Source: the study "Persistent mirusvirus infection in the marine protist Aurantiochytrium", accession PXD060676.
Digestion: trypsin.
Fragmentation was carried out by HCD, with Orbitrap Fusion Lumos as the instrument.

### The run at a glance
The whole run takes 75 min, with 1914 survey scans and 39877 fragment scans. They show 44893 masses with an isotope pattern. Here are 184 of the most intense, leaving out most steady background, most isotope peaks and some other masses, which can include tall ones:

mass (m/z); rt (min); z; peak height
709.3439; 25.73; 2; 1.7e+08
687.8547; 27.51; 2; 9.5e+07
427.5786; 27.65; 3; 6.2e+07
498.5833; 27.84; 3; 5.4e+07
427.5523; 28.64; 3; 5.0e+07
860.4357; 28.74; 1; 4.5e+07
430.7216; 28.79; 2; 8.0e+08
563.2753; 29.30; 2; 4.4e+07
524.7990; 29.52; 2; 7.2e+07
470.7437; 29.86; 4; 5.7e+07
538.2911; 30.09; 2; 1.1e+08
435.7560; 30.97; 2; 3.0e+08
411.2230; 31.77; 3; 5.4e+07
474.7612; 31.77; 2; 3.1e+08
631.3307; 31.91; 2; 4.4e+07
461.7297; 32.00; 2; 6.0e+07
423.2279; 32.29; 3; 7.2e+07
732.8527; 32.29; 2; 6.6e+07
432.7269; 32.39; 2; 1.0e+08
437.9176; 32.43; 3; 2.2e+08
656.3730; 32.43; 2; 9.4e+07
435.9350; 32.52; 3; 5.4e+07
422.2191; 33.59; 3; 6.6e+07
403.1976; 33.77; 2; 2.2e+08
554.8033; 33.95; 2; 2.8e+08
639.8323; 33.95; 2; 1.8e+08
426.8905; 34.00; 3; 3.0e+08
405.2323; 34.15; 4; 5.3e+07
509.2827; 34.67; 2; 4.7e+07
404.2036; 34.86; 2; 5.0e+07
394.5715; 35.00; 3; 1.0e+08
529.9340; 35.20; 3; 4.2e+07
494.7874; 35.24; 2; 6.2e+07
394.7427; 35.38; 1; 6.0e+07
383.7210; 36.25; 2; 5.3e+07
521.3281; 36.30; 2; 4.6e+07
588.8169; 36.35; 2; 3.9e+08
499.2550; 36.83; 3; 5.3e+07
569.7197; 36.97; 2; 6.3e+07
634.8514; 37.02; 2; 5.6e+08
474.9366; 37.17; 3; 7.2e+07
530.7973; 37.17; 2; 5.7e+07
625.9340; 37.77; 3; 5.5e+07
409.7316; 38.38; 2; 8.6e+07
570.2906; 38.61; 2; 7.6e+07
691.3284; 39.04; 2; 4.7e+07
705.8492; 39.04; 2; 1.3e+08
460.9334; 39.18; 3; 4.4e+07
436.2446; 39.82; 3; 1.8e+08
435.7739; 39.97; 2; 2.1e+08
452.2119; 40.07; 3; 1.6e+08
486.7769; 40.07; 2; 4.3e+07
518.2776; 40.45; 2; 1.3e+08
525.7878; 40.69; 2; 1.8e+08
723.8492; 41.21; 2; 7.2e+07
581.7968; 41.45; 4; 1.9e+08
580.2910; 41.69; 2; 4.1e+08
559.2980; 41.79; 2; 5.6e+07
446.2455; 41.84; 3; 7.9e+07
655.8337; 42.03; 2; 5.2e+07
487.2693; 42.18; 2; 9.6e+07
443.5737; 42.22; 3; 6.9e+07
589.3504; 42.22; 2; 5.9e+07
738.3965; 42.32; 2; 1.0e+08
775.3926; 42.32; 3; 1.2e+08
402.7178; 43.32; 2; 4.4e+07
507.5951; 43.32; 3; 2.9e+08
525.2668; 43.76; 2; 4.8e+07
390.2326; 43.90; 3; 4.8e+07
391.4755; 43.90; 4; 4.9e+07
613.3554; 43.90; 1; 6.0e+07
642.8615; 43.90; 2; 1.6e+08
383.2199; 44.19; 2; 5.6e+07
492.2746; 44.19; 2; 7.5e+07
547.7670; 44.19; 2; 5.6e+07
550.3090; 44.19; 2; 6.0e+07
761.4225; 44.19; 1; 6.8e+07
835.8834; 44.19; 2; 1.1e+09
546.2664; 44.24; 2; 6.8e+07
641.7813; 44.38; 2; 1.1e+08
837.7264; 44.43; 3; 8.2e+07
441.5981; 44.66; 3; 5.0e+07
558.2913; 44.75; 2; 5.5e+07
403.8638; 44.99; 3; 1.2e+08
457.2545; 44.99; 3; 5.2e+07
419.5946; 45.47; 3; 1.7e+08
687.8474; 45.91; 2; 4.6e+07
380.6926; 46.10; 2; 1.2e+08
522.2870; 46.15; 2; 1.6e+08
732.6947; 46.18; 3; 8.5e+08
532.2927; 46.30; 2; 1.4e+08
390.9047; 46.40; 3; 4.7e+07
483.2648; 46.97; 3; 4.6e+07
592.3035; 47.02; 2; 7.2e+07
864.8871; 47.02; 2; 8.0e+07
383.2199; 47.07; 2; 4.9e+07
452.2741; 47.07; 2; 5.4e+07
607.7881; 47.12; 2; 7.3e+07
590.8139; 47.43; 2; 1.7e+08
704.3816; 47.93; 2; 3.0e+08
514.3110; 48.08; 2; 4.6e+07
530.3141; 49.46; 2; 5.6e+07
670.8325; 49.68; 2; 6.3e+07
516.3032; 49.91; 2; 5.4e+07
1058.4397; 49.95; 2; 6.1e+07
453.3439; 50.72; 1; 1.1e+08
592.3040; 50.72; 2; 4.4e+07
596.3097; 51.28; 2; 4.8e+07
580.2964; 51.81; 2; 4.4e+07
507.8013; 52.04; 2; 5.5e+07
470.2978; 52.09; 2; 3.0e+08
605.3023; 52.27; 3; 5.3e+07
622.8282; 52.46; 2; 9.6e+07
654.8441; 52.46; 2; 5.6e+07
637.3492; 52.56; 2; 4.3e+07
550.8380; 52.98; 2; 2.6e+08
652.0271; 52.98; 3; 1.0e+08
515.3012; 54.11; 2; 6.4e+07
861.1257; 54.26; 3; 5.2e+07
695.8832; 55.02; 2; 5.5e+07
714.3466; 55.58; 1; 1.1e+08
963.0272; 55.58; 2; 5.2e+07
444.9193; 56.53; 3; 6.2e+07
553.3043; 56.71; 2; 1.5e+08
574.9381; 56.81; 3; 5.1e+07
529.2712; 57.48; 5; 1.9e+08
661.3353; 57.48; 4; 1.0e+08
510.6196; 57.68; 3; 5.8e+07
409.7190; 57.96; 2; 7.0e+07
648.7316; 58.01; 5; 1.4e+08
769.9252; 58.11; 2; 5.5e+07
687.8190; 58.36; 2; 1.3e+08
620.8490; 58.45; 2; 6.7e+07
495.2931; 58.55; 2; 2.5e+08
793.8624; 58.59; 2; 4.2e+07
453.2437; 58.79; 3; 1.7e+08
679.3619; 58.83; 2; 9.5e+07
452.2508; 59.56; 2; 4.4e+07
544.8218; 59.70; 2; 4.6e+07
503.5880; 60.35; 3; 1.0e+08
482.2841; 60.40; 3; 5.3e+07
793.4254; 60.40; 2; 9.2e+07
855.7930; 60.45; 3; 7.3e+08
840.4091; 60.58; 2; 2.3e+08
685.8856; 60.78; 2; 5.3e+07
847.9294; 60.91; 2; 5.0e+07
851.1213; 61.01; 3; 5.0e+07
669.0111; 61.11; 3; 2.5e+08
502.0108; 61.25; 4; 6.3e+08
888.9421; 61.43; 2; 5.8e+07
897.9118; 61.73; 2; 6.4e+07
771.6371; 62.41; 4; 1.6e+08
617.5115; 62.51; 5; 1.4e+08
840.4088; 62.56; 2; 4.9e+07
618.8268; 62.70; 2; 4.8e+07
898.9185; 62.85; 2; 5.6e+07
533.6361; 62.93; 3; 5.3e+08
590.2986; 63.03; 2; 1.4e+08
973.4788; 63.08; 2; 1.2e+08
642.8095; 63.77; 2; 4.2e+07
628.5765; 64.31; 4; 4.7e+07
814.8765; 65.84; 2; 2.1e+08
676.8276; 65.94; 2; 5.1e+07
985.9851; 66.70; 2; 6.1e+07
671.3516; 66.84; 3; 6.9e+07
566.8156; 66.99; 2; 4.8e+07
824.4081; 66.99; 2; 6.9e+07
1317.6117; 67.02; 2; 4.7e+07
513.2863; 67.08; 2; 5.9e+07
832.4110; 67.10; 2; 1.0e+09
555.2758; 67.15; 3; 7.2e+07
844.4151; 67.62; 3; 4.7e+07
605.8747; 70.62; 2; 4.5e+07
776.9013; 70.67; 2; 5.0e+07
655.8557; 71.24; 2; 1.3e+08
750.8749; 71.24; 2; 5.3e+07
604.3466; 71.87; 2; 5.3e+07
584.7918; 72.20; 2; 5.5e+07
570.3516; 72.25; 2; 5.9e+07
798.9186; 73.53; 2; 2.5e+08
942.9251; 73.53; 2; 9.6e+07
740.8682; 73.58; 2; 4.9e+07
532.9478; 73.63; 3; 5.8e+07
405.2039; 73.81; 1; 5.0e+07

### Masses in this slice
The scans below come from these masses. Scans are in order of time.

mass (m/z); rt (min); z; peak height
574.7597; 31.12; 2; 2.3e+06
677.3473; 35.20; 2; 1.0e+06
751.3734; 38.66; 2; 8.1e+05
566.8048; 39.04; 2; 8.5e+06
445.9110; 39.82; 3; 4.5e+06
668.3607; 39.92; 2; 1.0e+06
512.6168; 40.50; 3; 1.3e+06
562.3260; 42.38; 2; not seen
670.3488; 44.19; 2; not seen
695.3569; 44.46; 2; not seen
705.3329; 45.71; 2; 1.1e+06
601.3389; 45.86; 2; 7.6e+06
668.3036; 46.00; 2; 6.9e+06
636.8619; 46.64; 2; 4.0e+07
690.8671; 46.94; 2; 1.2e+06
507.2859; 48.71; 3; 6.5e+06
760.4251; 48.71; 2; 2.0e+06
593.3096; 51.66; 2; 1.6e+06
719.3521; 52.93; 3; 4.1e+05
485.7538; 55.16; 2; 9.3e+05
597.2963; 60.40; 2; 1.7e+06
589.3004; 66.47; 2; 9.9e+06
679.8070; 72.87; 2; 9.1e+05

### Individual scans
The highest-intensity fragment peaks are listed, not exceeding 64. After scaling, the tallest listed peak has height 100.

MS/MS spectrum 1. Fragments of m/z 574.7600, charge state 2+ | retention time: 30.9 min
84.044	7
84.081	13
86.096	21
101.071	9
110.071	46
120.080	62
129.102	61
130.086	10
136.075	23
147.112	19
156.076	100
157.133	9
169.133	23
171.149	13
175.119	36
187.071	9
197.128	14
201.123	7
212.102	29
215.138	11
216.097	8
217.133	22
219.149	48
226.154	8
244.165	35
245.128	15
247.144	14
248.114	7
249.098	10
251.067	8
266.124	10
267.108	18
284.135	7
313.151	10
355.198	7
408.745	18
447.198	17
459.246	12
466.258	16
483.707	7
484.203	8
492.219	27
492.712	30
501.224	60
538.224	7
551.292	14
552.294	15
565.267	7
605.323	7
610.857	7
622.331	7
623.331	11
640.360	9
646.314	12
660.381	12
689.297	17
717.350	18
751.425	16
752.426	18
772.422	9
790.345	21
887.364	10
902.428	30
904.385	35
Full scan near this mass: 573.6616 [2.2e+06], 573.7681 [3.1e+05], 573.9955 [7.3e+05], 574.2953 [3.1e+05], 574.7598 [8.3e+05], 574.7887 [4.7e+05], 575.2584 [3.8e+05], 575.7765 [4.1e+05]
Ions assigned: 156.08 [y1+], 120.08 [Imm-F], 501.22 [y8++], 110.07 [Imm-H], 904.39 [y7+], 492.71 [y8-NH3++], 212.10 [int. PN], 492.22 [y8-H2O++], 136.08 [Imm-Y], 217.13 [a2+], 790.35 [y6+], 267.11 [y2-NH3+], 447.20 [y3+], 689.30 [y5+], 245.13 [b2+], 887.36 [y7-NH3+], 313.15 [int. PNT], 266.12 [y2-H2O+], 101.07 [Imm-Q], 216.10 [int. NT], 84.04 [Imm-Q-NH3], 284.14 [y2+]
Candidates:
#1 FPNTNQYQH	very high, 99%

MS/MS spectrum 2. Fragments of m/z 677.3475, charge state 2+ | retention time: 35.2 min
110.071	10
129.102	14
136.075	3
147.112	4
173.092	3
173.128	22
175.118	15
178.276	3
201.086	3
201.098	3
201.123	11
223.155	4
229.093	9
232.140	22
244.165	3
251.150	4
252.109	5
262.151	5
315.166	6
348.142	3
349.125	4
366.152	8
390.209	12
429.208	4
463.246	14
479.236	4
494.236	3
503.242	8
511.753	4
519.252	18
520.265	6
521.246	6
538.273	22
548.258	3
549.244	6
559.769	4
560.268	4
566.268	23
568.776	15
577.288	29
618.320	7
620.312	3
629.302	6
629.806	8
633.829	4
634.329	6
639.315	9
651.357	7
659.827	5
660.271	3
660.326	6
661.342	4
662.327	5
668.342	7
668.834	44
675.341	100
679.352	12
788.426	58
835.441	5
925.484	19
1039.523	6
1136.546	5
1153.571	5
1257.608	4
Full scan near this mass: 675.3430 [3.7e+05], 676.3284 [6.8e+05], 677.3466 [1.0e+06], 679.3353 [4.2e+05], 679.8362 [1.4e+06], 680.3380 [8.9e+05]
Ions assigned: 675.34 [y6+], 788.43 [y7+], 668.83 [precursor-NH3++], 577.29 [y10++], 566.27 [b5+], 173.13 [a2+], 538.27 [a5+], 925.48 [y8+], 519.25 [y4+], 175.12 [y1+], 568.78 [y10-NH3++], 463.25 [y8++], 390.21 [y3+], 679.35 [b6+], 201.12 [b2+], 110.07 [Imm-H], 229.09 [int. NN], 366.15 [int. NNH], 618.32 [y5+], 651.36 [a6+], 668.34 [precursor-H2O++], 634.33 [y11++ isotope], 520.27 [y9++], 315.17 [b3+], 1039.52 [y9+], 549.24 [b5-NH3+], 662.33 [b6-NH3+], 1136.55 [y10-NH3+], 262.15 [y2+], 1153.57 [y10+], 252.11 [int. NH], 835.44 [b8+], 633.83 [y11++], 429.21 [b4+], 479.24 [int. INNH], 661.34 [b6-H2O+], 223.16 [int. HL-CO], 251.15 [int. HL], 511.75 [y9-NH3++], 548.26 [b5-H2O+], 201.10 [int. NN-CO]
Candidates:
#1 SINNHLGVEQSR	very high, 99%

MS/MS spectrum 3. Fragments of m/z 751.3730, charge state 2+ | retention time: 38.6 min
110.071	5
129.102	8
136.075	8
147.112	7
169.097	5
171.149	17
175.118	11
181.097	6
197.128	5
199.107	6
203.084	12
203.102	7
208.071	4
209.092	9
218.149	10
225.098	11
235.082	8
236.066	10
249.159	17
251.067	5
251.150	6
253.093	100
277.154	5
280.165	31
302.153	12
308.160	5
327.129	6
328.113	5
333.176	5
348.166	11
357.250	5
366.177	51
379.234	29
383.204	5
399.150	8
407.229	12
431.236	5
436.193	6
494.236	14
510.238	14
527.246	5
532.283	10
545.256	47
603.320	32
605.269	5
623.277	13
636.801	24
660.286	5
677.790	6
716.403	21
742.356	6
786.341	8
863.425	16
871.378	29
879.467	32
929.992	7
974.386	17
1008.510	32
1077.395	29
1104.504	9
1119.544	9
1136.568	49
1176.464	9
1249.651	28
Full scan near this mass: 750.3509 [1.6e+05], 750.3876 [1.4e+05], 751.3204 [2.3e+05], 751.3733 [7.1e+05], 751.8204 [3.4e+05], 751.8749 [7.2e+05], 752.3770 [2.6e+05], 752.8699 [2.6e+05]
Ions assigned: nothing assigned
Candidates: no confident match

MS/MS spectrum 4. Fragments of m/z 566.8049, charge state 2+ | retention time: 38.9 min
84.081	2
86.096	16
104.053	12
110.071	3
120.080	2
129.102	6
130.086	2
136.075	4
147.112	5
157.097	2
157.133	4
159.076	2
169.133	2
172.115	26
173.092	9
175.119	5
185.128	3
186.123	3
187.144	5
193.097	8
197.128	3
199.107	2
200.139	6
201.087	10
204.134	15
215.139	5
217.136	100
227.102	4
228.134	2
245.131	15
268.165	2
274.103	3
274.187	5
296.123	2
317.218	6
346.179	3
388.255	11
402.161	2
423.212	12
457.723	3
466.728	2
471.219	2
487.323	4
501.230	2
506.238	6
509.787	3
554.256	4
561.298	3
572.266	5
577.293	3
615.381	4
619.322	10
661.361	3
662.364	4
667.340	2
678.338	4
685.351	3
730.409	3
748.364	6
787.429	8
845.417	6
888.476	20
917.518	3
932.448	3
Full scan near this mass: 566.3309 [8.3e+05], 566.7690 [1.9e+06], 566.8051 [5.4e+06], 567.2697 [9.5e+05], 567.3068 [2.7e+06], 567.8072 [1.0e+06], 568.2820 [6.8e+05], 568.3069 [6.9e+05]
Ions assigned: 217.14 [a2+], 888.48 [y9+], 86.10 [Imm-L/I], 245.13 [b2+], 204.13 [y2+], 104.05 [Imm-M], 388.26 [y4+], 787.43 [y8+], 317.22 [y3+], 200.14 [int. QV-CO], 129.10 [y1-H2O+], 187.14 [int. IT-CO], 215.14 [int. IT], 147.11 [y1+], 157.13 [int. AI-CO], 615.38 [y6+], 487.32 [y5+], 730.41 [y7+], 197.13 [int. IT-H2O], 185.13 [int. AI], 346.18 [b3+], 186.12 [y2-H2O+], 274.10 [int. TGD], 402.16 [int. TGDQ], 228.13 [int. QV], 130.09 [y1-NH3+], 159.08 [int. TG], 84.08 [Imm-K-NH3]
Candidates:
#1 MITGDQVAIGK	very high, 99%

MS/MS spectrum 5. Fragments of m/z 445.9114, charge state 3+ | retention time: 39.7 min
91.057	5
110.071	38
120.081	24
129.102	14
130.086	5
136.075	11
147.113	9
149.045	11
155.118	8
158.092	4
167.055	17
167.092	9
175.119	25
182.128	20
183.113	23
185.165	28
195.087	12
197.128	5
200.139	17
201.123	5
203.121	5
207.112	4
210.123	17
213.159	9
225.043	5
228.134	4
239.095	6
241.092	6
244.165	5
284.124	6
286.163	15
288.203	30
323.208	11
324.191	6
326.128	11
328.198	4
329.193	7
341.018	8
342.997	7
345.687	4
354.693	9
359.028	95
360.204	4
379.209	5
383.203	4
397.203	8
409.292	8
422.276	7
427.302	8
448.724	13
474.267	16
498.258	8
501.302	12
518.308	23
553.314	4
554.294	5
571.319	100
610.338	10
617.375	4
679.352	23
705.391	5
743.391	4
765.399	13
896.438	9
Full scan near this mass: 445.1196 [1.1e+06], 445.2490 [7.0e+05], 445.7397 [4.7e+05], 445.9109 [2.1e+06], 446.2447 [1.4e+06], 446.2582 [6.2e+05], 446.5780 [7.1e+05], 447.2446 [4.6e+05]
Ions assigned: 110.07 [Imm-H], 288.20 [y2+], 185.17 [int. VI-CO], 175.12 [y1+], 200.14 [a2+], 210.12 [b2-H2O+], 474.27 [y4+], 286.16 [y5++], 765.40 [b7+], 448.72 [y8++], 195.09 [int. GH], 326.13 [int. MGH], 323.21 [b3-H2O+], 610.34 [b6-H2O+], 213.16 [int. VI], 167.09 [int. GH-CO], 896.44 [y8+], 354.69 [y6++], 498.26 [y9++], 422.28 [b4-H2O+], 284.12 [int. PGE], 324.19 [b3-NH3+], 345.69 [y6-H2O++], 158.09 [y1-NH3+], 228.13 [b2+], 383.20 [b7++], 553.31 [b5-H2O+]
Candidates:
#1 QVIVMGHPGEIR	very high, 99%

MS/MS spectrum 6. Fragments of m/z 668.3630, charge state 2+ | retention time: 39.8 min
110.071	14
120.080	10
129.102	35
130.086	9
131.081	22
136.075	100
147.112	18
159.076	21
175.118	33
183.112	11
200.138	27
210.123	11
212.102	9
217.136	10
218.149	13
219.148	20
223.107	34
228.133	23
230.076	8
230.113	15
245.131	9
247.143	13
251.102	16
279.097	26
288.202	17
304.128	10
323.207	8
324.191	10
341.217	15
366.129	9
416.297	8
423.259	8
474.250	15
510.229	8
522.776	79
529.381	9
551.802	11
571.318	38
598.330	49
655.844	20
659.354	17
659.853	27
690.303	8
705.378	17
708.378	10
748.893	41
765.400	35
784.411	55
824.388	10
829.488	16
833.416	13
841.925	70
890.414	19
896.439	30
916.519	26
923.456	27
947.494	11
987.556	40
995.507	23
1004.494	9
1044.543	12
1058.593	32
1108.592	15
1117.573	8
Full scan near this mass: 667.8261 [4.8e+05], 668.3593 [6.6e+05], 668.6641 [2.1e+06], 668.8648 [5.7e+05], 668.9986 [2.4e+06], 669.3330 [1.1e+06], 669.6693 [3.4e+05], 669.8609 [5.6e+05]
The same neutral mass as scan 5, in a different charge state and at about the same time. The peaks in common include that scan's b2+, b7+, y1+, y2+ and y8+.
Ions assigned: 571.32 [b5+], 765.40 [b7+], 175.12 [y1+], 896.44 [y8+], 200.14 [a2+], 659.85 [precursor-NH3++], 228.13 [b2+], 995.51 [y9+], 288.20 [y2+], 659.35 [precursor-H2O++], 1108.59 [y10+], 341.22 [b3+], 110.07 [Imm-H], 210.12 [b2-H2O+], 708.38 [y6+], 324.19 [b3-NH3+], 423.26 [b4-NH3+], 323.21 [b3-H2O+]
Candidates:
#1 QVIVMGHPGEIR	very high, 99%

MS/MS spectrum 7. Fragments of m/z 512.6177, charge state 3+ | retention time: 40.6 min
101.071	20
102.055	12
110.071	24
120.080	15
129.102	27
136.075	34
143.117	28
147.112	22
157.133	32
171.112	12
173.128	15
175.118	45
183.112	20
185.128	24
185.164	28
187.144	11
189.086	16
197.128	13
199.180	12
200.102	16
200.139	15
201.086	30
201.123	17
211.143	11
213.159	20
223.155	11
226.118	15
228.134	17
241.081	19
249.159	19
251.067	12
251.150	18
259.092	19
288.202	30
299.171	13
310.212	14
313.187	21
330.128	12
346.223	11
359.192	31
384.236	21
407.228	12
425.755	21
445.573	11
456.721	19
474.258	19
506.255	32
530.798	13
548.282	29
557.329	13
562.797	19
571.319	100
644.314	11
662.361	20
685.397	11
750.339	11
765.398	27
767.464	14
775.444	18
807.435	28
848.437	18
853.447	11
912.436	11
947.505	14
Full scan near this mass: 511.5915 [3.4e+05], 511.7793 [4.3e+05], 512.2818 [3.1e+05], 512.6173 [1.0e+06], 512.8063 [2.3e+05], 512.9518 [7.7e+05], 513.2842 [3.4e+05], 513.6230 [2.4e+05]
Ions assigned: 571.32 [y5+], 175.12 [y1+], 506.26 [y9++], 157.13 [a2+], 288.20 [y2+], 765.40 [y7+], 185.13 [b2+], 110.07 [Imm-H], 313.19 [b3+], 101.07 [Imm-Q], 474.26 [y9-CH4SO++], 562.80 [y10++], 456.72 [y8++], 848.44 [y8-CH4SO+], 947.51 [b9-H2O+], 530.80 [y10-CH4SO++], 299.17 [int. AQV], 102.06 [Imm-E], 912.44 [y8+]
Candidates:
#1 LAQVIVM[Oxidation]GHPGEIR	very high, 99%

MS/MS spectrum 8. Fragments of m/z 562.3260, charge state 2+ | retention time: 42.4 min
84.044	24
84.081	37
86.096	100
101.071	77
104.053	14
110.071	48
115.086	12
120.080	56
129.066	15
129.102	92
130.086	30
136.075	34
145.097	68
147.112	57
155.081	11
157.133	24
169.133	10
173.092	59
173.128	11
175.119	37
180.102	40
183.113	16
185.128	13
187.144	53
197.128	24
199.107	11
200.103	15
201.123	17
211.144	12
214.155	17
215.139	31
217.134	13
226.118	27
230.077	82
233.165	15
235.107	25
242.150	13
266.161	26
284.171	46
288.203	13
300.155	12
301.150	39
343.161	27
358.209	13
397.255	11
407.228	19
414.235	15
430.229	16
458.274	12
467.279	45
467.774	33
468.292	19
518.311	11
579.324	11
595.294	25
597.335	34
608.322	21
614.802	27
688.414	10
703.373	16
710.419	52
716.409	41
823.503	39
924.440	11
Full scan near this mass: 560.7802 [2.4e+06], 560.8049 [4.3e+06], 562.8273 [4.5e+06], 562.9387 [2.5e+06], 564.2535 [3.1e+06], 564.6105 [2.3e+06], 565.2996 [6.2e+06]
Ions assigned: 86.10 [Imm-L/I], 129.10 [y1-H2O+], 101.07 [Imm-Q], 145.10 [a2+], 173.09 [b2+], 147.11 [y1+], 710.42 [y6+], 110.07 [Imm-H], 284.17 [y2+], 467.28 [y8-H2O++], 823.50 [y7+], 301.15 [b3+], 84.08 [Imm-K-NH3], 597.34 [y5+], 467.77 [y8-NH3++], 130.09 [y1-NH3+], 266.16 [y2-H2O+], 84.04 [Imm-E-H2O], 468.29 [y4+], 414.24 [b4+], 579.32 [y5-H2O+], 155.08 [b2-H2O+], 397.26 [y3+]
Candidates:
#1 TAQLLEALHK	very high, 99%

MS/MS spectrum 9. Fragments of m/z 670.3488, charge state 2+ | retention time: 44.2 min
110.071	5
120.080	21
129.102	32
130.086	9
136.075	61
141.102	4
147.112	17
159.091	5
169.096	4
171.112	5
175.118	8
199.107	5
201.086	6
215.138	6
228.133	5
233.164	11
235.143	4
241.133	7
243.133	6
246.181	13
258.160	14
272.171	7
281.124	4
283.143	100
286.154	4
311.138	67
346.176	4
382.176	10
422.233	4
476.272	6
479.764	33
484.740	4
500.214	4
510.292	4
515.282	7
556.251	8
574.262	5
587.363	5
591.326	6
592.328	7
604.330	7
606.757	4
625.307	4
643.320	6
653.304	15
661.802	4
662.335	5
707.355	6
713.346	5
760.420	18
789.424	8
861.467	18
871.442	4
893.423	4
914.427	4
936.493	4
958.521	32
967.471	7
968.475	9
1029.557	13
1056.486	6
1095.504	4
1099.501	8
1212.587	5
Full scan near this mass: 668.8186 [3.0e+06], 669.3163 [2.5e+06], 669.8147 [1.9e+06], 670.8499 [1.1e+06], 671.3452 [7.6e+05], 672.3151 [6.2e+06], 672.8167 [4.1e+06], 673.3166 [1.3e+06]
Ions assigned: 283.14 [a2+], 311.14 [b2+], 136.08 [Imm-Y], 479.76 [y9++], 958.52 [y9+], 129.10 [y1-H2O+], 120.08 [Imm-F], 760.42 [y7+], 861.47 [y8+], 147.11 [y1+], 1029.56 [y10+], 246.18 [y2+], 382.18 [b3+], 130.09 [y1-NH3+], 515.28 [y10++], 604.33 [y5+], 476.27 [y4+], 199.11 [int. PT], 171.11 [int. PT-CO], 228.13 [int. VQ], 169.10 [int. AP], 422.23 [y8-H2O++], 141.10 [int. AP-CO]
Candidates:
#1 YFAPTGVQTEVK	very high, 99%

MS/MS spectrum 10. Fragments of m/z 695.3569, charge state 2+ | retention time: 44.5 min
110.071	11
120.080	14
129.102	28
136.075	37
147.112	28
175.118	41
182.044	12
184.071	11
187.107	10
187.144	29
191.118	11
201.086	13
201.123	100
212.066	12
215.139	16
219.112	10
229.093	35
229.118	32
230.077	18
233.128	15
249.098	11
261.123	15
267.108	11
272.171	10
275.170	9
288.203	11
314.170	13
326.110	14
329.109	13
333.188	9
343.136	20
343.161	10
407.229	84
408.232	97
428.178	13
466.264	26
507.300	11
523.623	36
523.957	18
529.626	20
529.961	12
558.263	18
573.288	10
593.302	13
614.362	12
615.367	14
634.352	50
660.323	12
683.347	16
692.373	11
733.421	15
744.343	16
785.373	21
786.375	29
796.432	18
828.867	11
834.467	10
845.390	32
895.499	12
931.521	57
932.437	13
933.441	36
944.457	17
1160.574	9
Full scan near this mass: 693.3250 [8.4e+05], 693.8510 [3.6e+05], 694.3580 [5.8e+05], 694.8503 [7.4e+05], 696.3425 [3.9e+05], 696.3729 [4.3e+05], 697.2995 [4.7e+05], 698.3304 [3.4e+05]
Ions assigned: 201.12 [a2+], 931.52 [y9+], 634.35 [y6+], 175.12 [y1+], 229.12 [b2+], 466.26 [y9++], 733.42 [y7+], 428.18 [int. NDPT], 343.16 [b3+], 834.47 [y8+], 333.19 [y3+]
Candidates:
#1 DINDPTVSTLASR as its M+1 isotope	very high, 99%

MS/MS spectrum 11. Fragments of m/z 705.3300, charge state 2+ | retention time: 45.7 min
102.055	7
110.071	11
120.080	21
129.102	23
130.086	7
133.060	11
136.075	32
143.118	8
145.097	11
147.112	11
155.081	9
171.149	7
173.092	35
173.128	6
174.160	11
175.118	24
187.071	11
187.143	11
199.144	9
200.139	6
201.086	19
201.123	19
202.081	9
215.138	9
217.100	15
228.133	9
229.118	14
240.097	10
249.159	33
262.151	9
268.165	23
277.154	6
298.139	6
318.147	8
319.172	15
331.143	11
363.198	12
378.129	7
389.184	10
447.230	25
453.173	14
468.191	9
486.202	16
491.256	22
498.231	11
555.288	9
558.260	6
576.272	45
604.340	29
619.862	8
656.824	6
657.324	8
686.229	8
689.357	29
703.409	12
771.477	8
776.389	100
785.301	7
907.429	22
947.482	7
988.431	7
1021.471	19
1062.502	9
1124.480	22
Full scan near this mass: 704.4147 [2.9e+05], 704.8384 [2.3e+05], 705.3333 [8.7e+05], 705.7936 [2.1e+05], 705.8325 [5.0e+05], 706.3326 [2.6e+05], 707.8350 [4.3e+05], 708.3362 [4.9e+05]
Ions assigned: 776.39 [y7+], 576.27 [y5+], 173.09 [b2+], 689.36 [y6+], 447.23 [y4+], 175.12 [y1+], 268.17 [b3-H2O+], 1124.48 [y10+], 907.43 [y8+], 1021.47 [y9+], 201.12 [int. SI], 486.20 [b5-NH3+], 319.17 [y3+], 217.10 [int. LC], 187.14 [int. TL-CO], 331.14 [int. LCN], 145.10 [a2+], 389.18 [b4+], 215.14 [int. TL], 155.08 [b2-H2O+], 262.15 [y2+], 318.15 [int. TLC], 102.06 [Imm-E], 558.26 [y5-H2O+], 173.13 [int. SI-CO]
Candidates:
#1 ATLCNMSIEQGSR	very high, 99%

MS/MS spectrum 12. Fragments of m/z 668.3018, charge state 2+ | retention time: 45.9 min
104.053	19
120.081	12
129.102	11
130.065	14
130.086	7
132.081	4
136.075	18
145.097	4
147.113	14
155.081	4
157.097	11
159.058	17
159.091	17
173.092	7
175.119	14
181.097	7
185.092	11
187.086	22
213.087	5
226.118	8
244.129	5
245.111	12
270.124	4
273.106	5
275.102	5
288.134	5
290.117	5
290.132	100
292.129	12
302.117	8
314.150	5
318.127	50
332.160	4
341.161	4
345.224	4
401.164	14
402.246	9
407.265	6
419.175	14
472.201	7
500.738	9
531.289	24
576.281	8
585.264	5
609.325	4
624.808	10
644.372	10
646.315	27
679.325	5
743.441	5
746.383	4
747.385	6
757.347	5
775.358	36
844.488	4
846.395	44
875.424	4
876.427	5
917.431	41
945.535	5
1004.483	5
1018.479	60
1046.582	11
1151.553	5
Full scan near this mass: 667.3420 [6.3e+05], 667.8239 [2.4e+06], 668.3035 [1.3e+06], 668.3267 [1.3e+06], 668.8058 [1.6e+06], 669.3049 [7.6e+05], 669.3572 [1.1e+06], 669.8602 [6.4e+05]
Ions assigned: 104.05 [Imm-M], 147.11 [y1+], 120.08 [Imm-F], 129.10 [y1-H2O+], 185.09 [b2+], 157.10 [a2+], 130.09 [y1-NH3+], 407.27 [y3+], 746.38 [y6+], 609.33 [y5+], 875.42 [y7+]
Candidates:
#1 SPM[Oxidation]Q[Deamidated]EHSDFLK	low, 60%
#2 SPM[Oxidation]QEHSDFLK as its M+1 isotope	very low, 10%

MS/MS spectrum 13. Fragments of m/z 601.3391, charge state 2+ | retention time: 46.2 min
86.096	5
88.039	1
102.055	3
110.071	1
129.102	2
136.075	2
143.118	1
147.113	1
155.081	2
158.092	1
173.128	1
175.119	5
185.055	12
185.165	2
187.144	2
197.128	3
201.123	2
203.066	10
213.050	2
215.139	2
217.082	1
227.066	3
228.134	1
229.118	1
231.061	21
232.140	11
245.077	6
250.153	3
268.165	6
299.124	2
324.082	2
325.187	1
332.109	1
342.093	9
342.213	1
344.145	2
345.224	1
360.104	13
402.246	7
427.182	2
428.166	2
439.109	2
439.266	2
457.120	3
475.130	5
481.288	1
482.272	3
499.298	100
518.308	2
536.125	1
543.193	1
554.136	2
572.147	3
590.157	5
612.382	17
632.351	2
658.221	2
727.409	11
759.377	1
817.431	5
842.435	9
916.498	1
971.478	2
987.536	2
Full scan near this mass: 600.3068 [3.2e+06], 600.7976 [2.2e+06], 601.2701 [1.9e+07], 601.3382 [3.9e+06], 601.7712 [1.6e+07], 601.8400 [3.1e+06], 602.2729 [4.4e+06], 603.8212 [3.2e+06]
Ions assigned: 268.17 [b3-H2O+], 817.43 [y7+], 86.10 [Imm-L/I], 175.12 [y1+], 197.13 [b2-H2O+], 187.14 [a2+], 518.31 [y4+], 632.35 [y5+], 215.14 [b2+], 987.54 [y9+], 916.50 [y8+], 158.09 [y1-NH3+]
Candidates:
#1 ITAVGQNPVFR	high, 90%

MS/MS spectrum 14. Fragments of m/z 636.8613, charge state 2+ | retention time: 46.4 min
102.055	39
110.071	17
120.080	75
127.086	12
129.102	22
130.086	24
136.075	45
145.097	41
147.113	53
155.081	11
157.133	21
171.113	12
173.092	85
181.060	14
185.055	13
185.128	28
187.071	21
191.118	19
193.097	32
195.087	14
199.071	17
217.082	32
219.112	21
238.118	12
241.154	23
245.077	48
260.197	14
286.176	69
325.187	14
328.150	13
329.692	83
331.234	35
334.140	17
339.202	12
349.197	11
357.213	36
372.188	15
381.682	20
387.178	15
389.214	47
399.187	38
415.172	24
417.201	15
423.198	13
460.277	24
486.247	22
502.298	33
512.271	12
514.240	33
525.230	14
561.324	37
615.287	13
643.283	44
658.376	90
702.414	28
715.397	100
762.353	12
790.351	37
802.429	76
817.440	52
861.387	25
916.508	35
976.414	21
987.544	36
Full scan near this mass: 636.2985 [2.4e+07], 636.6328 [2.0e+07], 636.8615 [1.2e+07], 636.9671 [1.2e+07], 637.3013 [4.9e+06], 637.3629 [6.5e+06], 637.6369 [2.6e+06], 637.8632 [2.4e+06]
Ions assigned: 173.09 [b2+], 286.18 [b3+], 147.11 [y1+], 817.44 [y7+], 389.21 [y3+], 145.10 [a2+], 357.21 [b4+], 987.54 [y9+], 916.51 [y8+], 502.30 [y4+], 702.41 [y6+], 130.09 [y1-NH3+], 129.10 [y1-H2O+], 372.19 [y3-NH3+], 339.20 [b4-H2O+], 155.08 [b2-H2O+]
Candidates:
#1 TAIAVDTVINQK	very high, 99%

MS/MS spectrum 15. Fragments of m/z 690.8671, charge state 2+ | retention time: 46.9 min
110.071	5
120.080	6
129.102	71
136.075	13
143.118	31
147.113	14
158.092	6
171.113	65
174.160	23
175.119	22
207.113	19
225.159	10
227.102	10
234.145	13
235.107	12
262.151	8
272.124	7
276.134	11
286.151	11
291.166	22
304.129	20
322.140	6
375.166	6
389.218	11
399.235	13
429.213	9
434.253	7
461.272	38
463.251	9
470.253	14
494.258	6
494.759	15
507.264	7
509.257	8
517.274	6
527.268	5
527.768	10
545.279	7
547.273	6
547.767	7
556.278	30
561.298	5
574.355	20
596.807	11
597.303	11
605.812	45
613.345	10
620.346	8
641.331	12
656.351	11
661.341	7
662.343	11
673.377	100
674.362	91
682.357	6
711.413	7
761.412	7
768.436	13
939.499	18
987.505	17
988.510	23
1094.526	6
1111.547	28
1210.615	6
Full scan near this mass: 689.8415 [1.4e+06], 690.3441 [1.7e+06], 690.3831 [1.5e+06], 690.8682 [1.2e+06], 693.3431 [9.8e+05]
Ions assigned: 129.10 [y1-H2O+], 171.11 [b2+], 605.81 [y13++], 461.27 [y5+], 143.12 [a2+], 556.28 [y12++], 1111.55 [y12+], 291.17 [y3+], 574.36 [y6+], 939.50 [y10+], 147.11 [y1+], 470.25 [y10++], 768.44 [y8+], 234.15 [y2+], 641.33 [y14++], 597.30 [y13-NH3++], 596.81 [y13-H2O++], 527.77 [y11++], 272.12 [int. VGD], 547.77 [y12-NH3++], 711.41 [y7+], 1094.53 [y12-NH3+], 1210.62 [y13+], 547.27 [y12-H2O++], 682.36 [precursor-NH3++], 110.07 [Imm-H]
Candidates:
#1 VAVGDGNGHLGLGSK	very high, 99%

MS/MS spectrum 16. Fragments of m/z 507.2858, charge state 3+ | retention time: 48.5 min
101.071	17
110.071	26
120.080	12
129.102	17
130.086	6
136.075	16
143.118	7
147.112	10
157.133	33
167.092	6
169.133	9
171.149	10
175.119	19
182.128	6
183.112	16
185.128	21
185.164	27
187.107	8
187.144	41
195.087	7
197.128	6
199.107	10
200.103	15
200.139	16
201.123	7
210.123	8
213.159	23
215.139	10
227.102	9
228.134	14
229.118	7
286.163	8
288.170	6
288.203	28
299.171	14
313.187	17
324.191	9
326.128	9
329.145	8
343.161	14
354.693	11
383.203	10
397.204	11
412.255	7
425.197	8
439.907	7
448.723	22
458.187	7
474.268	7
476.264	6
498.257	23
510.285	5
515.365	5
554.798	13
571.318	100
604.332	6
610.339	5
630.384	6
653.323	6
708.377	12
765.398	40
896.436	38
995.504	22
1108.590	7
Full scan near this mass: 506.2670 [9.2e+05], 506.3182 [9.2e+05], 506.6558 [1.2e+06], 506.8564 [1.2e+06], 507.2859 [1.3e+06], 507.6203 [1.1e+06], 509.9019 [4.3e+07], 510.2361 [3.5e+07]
Relative to scan 7, this peptide measures about 16.00 Da lighter. Recurring here: that scan's b2+, b3+, y1+, y2+, y5+ and y7+. Moved by the same mass, divided by the ion's charge: that scan's y8+ to 896.44, y8++ to 448.72, y9++ to 498.26, y10++ to 554.80.
Ions assigned: 571.32 [y5+], 765.40 [y7+], 896.44 [y8+], 157.13 [a2+], 288.20 [y2+], 185.16 [int. VI-CO], 110.07 [Imm-H], 498.26 [y9++], 213.16 [int. VI], 448.72 [y8++], 995.50 [y9+], 185.13 [b2+], 175.12 [y1+], 313.19 [b3+], 101.07 [Imm-Q], 200.14 [int. QV-CO], 200.10 [int. AQ], 228.13 [int. QV], 299.17 [int. AQV], 554.80 [y10++], 708.38 [y6+], 354.69 [y6++], 397.20 [int. PGEI], 383.20 [y7++], 326.13 [int. MGH], 286.16 [y5++], 425.20 [int. VMGH], 474.27 [y4+], 412.26 [b4+], 195.09 [int. GH], 1108.59 [y10+], 167.09 [int. GH-CO], 604.33 [y11++]
Candidates:
#1 LAQVIVMGHPGEIR	very high, 99%

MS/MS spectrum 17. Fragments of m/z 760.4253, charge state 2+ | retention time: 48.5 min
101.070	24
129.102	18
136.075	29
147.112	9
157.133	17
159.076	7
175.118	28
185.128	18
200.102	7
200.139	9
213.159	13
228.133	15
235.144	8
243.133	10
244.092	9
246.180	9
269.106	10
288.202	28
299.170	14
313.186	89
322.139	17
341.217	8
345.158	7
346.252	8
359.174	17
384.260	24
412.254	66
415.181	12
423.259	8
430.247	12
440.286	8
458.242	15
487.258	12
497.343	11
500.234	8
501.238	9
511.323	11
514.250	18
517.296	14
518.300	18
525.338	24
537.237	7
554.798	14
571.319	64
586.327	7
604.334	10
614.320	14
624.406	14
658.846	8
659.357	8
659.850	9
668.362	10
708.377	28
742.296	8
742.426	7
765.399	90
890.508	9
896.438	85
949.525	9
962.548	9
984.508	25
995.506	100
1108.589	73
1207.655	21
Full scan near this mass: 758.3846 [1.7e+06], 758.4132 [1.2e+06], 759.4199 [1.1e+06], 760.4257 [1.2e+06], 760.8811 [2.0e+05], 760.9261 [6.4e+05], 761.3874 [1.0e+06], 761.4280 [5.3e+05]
Same neutral mass as scan 16, at another charge and at about the same time. Recurring here: that scan's y5+, y6+, y7+, y8+, y9+, y10+, y10++ and y11++.
Ions assigned: 995.51 [y9+], 765.40 [y7+], 313.19 [b3+], 896.44 [y8+], 1108.59 [y10+], 412.25 [b4+], 571.32 [y5+], 708.38 [y6+], 288.20 [y2+], 175.12 [y1+], 101.07 [Imm-Q], 525.34 [b5+], 384.26 [a4+], 1207.66 [y11+], 185.13 [b2+], 157.13 [a2+], 228.13 [int. QV], 624.41 [b6+], 299.17 [int. AQV], 554.80 [y10++], 213.16 [int. VI], 497.34 [a5+], 668.36 [y12++], 243.13 [int. EI], 604.33 [y11++], 949.53 [b9+], 200.14 [int. QV-CO], 659.85 [y12-NH3++], 440.29 [int. QVIV], 341.22 [int. QVI], 659.36 [y12-H2O++], 200.10 [int. AQ]
Candidates:
#1 LAQVIVMGHPGEIR	very high, 99%

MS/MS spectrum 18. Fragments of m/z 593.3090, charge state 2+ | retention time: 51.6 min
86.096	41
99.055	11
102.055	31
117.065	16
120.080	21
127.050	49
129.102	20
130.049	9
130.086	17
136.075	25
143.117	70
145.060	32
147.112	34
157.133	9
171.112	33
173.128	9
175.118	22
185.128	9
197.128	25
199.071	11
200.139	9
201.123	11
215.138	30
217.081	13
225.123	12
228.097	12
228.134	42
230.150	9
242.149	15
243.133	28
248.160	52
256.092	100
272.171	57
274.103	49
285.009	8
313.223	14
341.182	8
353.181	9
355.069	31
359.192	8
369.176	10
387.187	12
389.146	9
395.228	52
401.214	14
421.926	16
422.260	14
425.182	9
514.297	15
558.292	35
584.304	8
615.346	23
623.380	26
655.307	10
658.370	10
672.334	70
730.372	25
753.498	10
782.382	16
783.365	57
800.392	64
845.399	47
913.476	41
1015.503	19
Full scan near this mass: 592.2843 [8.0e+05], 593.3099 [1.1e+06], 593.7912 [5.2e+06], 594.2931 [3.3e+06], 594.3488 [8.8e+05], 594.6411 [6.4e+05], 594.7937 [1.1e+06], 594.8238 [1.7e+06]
Ions assigned: 143.12 [a2+], 272.17 [y2+], 845.40 [y7+], 228.13 [b3+], 86.10 [Imm-L/I], 171.11 [b2+], 102.06 [Imm-E], 730.37 [y6+], 615.35 [y5+], 175.12 [y1+], 1015.50 [y9+], 514.30 [y4+], 401.21 [y3+], 200.14 [a3+], 584.30 [precursor-H2O++]
Candidates:
#1 GLGLDDTLEPR	very high, 99%

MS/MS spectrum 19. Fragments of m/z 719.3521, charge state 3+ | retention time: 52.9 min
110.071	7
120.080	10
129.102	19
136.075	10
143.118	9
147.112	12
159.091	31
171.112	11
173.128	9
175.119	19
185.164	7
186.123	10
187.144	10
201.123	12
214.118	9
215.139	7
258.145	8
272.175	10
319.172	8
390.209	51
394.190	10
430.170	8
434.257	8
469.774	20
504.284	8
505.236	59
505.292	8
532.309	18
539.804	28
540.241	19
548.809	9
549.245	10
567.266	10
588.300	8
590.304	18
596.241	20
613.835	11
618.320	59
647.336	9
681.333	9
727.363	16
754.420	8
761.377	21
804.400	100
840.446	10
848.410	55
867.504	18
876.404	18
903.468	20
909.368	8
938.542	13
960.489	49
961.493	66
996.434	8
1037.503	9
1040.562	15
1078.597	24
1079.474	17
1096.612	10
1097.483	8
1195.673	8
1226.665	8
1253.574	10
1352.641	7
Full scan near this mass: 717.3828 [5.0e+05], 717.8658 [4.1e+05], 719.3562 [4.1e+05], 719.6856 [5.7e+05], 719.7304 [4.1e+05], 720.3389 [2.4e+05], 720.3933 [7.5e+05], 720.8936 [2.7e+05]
Ions assigned: 804.40 [y7+], 618.32 [y6+], 505.24 [y5+], 848.41 [y17-NH3++], 390.21 [y4+], 960.49 [y9+], 159.09 [Imm-W], 903.47 [y8+], 540.24 [b12-H2O++], 175.12 [y1+], 1079.47 [b12-H2O+], 201.12 [int. TV], 171.11 [b2+], 549.25 [b12++], 394.19 [y7-NH3++], 1253.57 [b14+], 173.13 [int. TV-CO], 143.12 [a2+], 258.15 [b3+], 319.17 [y3+], 1097.48 [b12+], 996.43 [b11+], 1352.64 [b15+], 110.07 [Imm-H]
Candidates:
#1 VASEGGHGD[Methyl]TATVGVWIDAGSR	low, 50%
#2 VASE[Methyl]GGHGDTATVGVWIDAGSR	very low, 35%

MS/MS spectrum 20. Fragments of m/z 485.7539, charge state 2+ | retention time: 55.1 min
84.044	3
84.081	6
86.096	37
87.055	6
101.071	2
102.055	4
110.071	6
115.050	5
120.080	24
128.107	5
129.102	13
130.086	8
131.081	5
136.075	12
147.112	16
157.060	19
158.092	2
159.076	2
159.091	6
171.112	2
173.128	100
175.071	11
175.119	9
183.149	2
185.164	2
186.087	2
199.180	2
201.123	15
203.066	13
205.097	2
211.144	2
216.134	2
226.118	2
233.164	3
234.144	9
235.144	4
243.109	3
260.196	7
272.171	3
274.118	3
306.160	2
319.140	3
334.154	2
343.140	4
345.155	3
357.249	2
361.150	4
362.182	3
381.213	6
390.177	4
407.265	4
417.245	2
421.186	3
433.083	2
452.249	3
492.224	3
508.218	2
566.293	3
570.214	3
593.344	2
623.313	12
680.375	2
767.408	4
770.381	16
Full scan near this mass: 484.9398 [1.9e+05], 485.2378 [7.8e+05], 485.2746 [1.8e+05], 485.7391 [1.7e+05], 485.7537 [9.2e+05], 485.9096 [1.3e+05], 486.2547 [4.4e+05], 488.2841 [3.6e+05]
Ions assigned: 173.13 [a2+], 86.10 [Imm-L/I], 120.08 [Imm-F], 770.38 [y7+], 147.11 [y1+], 201.12 [b2+], 129.10 [y1-H2O+], 623.31 [y6+], 234.14 [y2+], 130.09 [y1-NH3+], 87.06 [Imm-N], 381.21 [y3+], 84.08 [Imm-K-NH3], 390.18 [int. FGNA], 452.25 [y4+], 319.14 [int. FGN], 566.29 [y5+], 243.11 [int. GNA], 158.09 [int. NA-CO], 216.13 [y2-H2O+], 186.09 [int. NA], 205.10 [int. FG]
Candidates:
#1 SLFGNAFSK	very high, 99%

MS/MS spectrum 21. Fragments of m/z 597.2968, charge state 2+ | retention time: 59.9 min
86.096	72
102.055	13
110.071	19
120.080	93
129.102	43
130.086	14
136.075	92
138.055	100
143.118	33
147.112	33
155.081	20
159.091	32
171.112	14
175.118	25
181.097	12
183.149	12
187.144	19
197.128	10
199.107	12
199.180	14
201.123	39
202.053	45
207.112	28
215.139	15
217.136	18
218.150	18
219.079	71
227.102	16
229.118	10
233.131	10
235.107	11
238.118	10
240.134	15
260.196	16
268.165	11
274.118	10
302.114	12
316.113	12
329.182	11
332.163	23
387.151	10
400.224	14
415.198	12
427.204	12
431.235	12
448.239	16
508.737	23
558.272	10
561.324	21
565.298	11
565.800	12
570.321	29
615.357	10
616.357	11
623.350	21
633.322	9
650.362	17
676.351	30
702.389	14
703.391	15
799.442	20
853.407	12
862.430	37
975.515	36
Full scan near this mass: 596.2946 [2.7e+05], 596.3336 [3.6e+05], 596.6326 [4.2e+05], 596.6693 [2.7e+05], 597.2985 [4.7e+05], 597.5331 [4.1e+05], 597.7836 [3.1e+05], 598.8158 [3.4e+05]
Ions assigned: 86.10 [Imm-L/I], 219.08 [b2+], 129.10 [y1-H2O+], 201.12 [y2-NH3+], 862.43 [y7+], 975.52 [y8+], 147.11 [y1+], 159.09 [Imm-W], 676.35 [y6+], 332.16 [b3+], 561.32 [y5+], 155.08 [b2-CH4SO+], 218.15 [y2+], 448.24 [y4+], 130.09 [y1-NH3+], 102.06 [Imm-E], 415.20 [int. LWD], 565.80 [precursor-CH4SO++ isotope], 268.17 [b3-CH4SO+], 329.18 [y3-H2O+], 565.30 [precursor-CH4SO++]
Candidates:
#1 AM[Oxidation]LWDLTEAK	very high, 99%

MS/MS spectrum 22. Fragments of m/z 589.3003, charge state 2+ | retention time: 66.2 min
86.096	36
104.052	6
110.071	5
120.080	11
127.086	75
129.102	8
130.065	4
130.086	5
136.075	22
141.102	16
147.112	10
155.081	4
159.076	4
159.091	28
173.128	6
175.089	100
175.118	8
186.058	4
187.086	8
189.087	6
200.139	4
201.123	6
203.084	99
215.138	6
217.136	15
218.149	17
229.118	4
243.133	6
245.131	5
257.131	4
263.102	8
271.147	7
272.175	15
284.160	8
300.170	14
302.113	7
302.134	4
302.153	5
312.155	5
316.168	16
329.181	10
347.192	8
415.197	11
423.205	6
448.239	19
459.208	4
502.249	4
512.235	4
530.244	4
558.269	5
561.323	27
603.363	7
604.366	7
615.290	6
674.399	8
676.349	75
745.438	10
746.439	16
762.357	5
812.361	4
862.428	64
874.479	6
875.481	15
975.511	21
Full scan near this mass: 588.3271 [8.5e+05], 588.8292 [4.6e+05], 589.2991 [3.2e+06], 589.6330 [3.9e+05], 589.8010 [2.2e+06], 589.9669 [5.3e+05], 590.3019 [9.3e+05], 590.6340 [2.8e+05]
Relative to scan 21, this peptide measures about 15.99 Da lighter. The peaks in common include that scan's y1+, y2+, y4+, y5+, y6+, y7+ and y8+. Shifted by that mass: that scan's b2+ to 203.08, b3+ to 316.17.
Ions assigned: 175.09 [a2+], 203.08 [b2+], 676.35 [y6+], 862.43 [y7+], 86.10 [Imm-L/I], 159.09 [Imm-W], 561.32 [y5+], 975.51 [y8+], 448.24 [y4+], 218.15 [y2+], 316.17 [b3+], 272.18 [int. LW-CO], 217.14 [int. ML-CO], 300.17 [int. LW], 415.20 [int. LWD], 147.11 [y1+], 329.18 [y3-H2O+], 347.19 [y3+], 129.10 [y1-H2O+], 302.11 [int. WD], 201.12 [y2-NH3+], 215.14 [int. LT], 104.05 [Imm-M], 423.21 [y7-NH3++], 245.13 [int. ML], 130.09 [y1-NH3+], 502.25 [b4+], 302.13 [int. TEA], 200.14 [y2-H2O+], 229.12 [int. DL], 459.21 [int. DLTE]
Candidates:
#1 AMLWDLTEAK	very high, 99%

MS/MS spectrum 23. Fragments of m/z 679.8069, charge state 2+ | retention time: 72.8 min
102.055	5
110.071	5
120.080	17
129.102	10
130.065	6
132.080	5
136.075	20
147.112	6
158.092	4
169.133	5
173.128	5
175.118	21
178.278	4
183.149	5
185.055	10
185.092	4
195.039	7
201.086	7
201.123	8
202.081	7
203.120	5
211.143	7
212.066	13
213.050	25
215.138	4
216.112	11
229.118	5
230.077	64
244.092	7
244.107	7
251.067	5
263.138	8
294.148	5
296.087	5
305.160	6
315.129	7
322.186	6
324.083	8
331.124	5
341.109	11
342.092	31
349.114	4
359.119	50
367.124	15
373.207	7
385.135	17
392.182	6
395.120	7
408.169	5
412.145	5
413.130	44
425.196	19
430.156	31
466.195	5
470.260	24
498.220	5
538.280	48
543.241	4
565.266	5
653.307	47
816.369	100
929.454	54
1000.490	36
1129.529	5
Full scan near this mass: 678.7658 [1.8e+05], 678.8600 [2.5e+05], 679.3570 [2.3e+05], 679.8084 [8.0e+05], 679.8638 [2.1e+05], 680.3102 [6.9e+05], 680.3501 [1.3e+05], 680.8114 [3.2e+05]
Ions assigned: 816.37 [y6+], 230.08 [b2+], 929.45 [y7+], 359.12 [b3+], 538.28 [y4+], 653.31 [y5+], 413.13 [b4-NH3+], 1000.49 [y8+], 430.16 [b4+], 342.09 [b3-NH3+], 213.05 [b2-NH3+], 175.12 [y1+], 136.08 [Imm-Y], 425.20 [y3+], 120.08 [Imm-F], 212.07 [b2-H2O+], 341.11 [b3-H2O+], 201.12 [int. DI-CO], 202.08 [a2+], 201.09 [int. EA], 244.09 [int. NE], 315.13 [int. NEA], 322.19 [y2+], 392.18 [int. LYD], 305.16 [y2-NH3+], 412.15 [b4-H2O+], 408.17 [y3-NH3+], 102.06 [Imm-E], 1129.53 [y9+], 565.27 [y9++], 331.12 [a3+], 229.12 [int. DI], 543.24 [b5+], 158.09 [y1-NH3+]
Candidates:
#1 DNEALYDICFR	very high, 99%

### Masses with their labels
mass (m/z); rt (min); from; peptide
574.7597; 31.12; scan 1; FPNTNQYQH
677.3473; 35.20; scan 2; SINNHLGVEQSR
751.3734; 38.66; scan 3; unknown
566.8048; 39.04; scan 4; MITGDQVAIGK
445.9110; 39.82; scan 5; QVIVMGHPGEIR
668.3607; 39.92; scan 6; QVIVMGHPGEIR
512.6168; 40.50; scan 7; LAQVIVM[Oxidation]GHPGEIR
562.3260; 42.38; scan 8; TAQLLEALHK
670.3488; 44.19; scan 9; YFAPTGVQTEVK
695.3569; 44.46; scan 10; DINDPTVSTLASR as its M+1 isotope
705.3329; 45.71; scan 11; ATLCNMSIEQGSR
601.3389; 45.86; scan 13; ITAVGQNPVFR
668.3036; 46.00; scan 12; SPM[Oxidation]Q[Deamidated]EHSDFLK (uncertain)
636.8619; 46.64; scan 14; TAIAVDTVINQK
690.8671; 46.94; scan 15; VAVGDGNGHLGLGSK
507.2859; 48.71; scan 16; LAQVIVMGHPGEIR
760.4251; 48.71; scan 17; LAQVIVMGHPGEIR
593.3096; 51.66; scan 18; GLGLDDTLEPR
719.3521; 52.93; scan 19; VASEGGHGD[Methyl]TATVGVWIDAGSR (site uncertain)
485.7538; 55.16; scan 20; SLFGNAFSK
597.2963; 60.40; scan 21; AM[Oxidation]LWDLTEAK
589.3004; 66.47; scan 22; AMLWDLTEAK
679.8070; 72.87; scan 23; DNEALYDICFR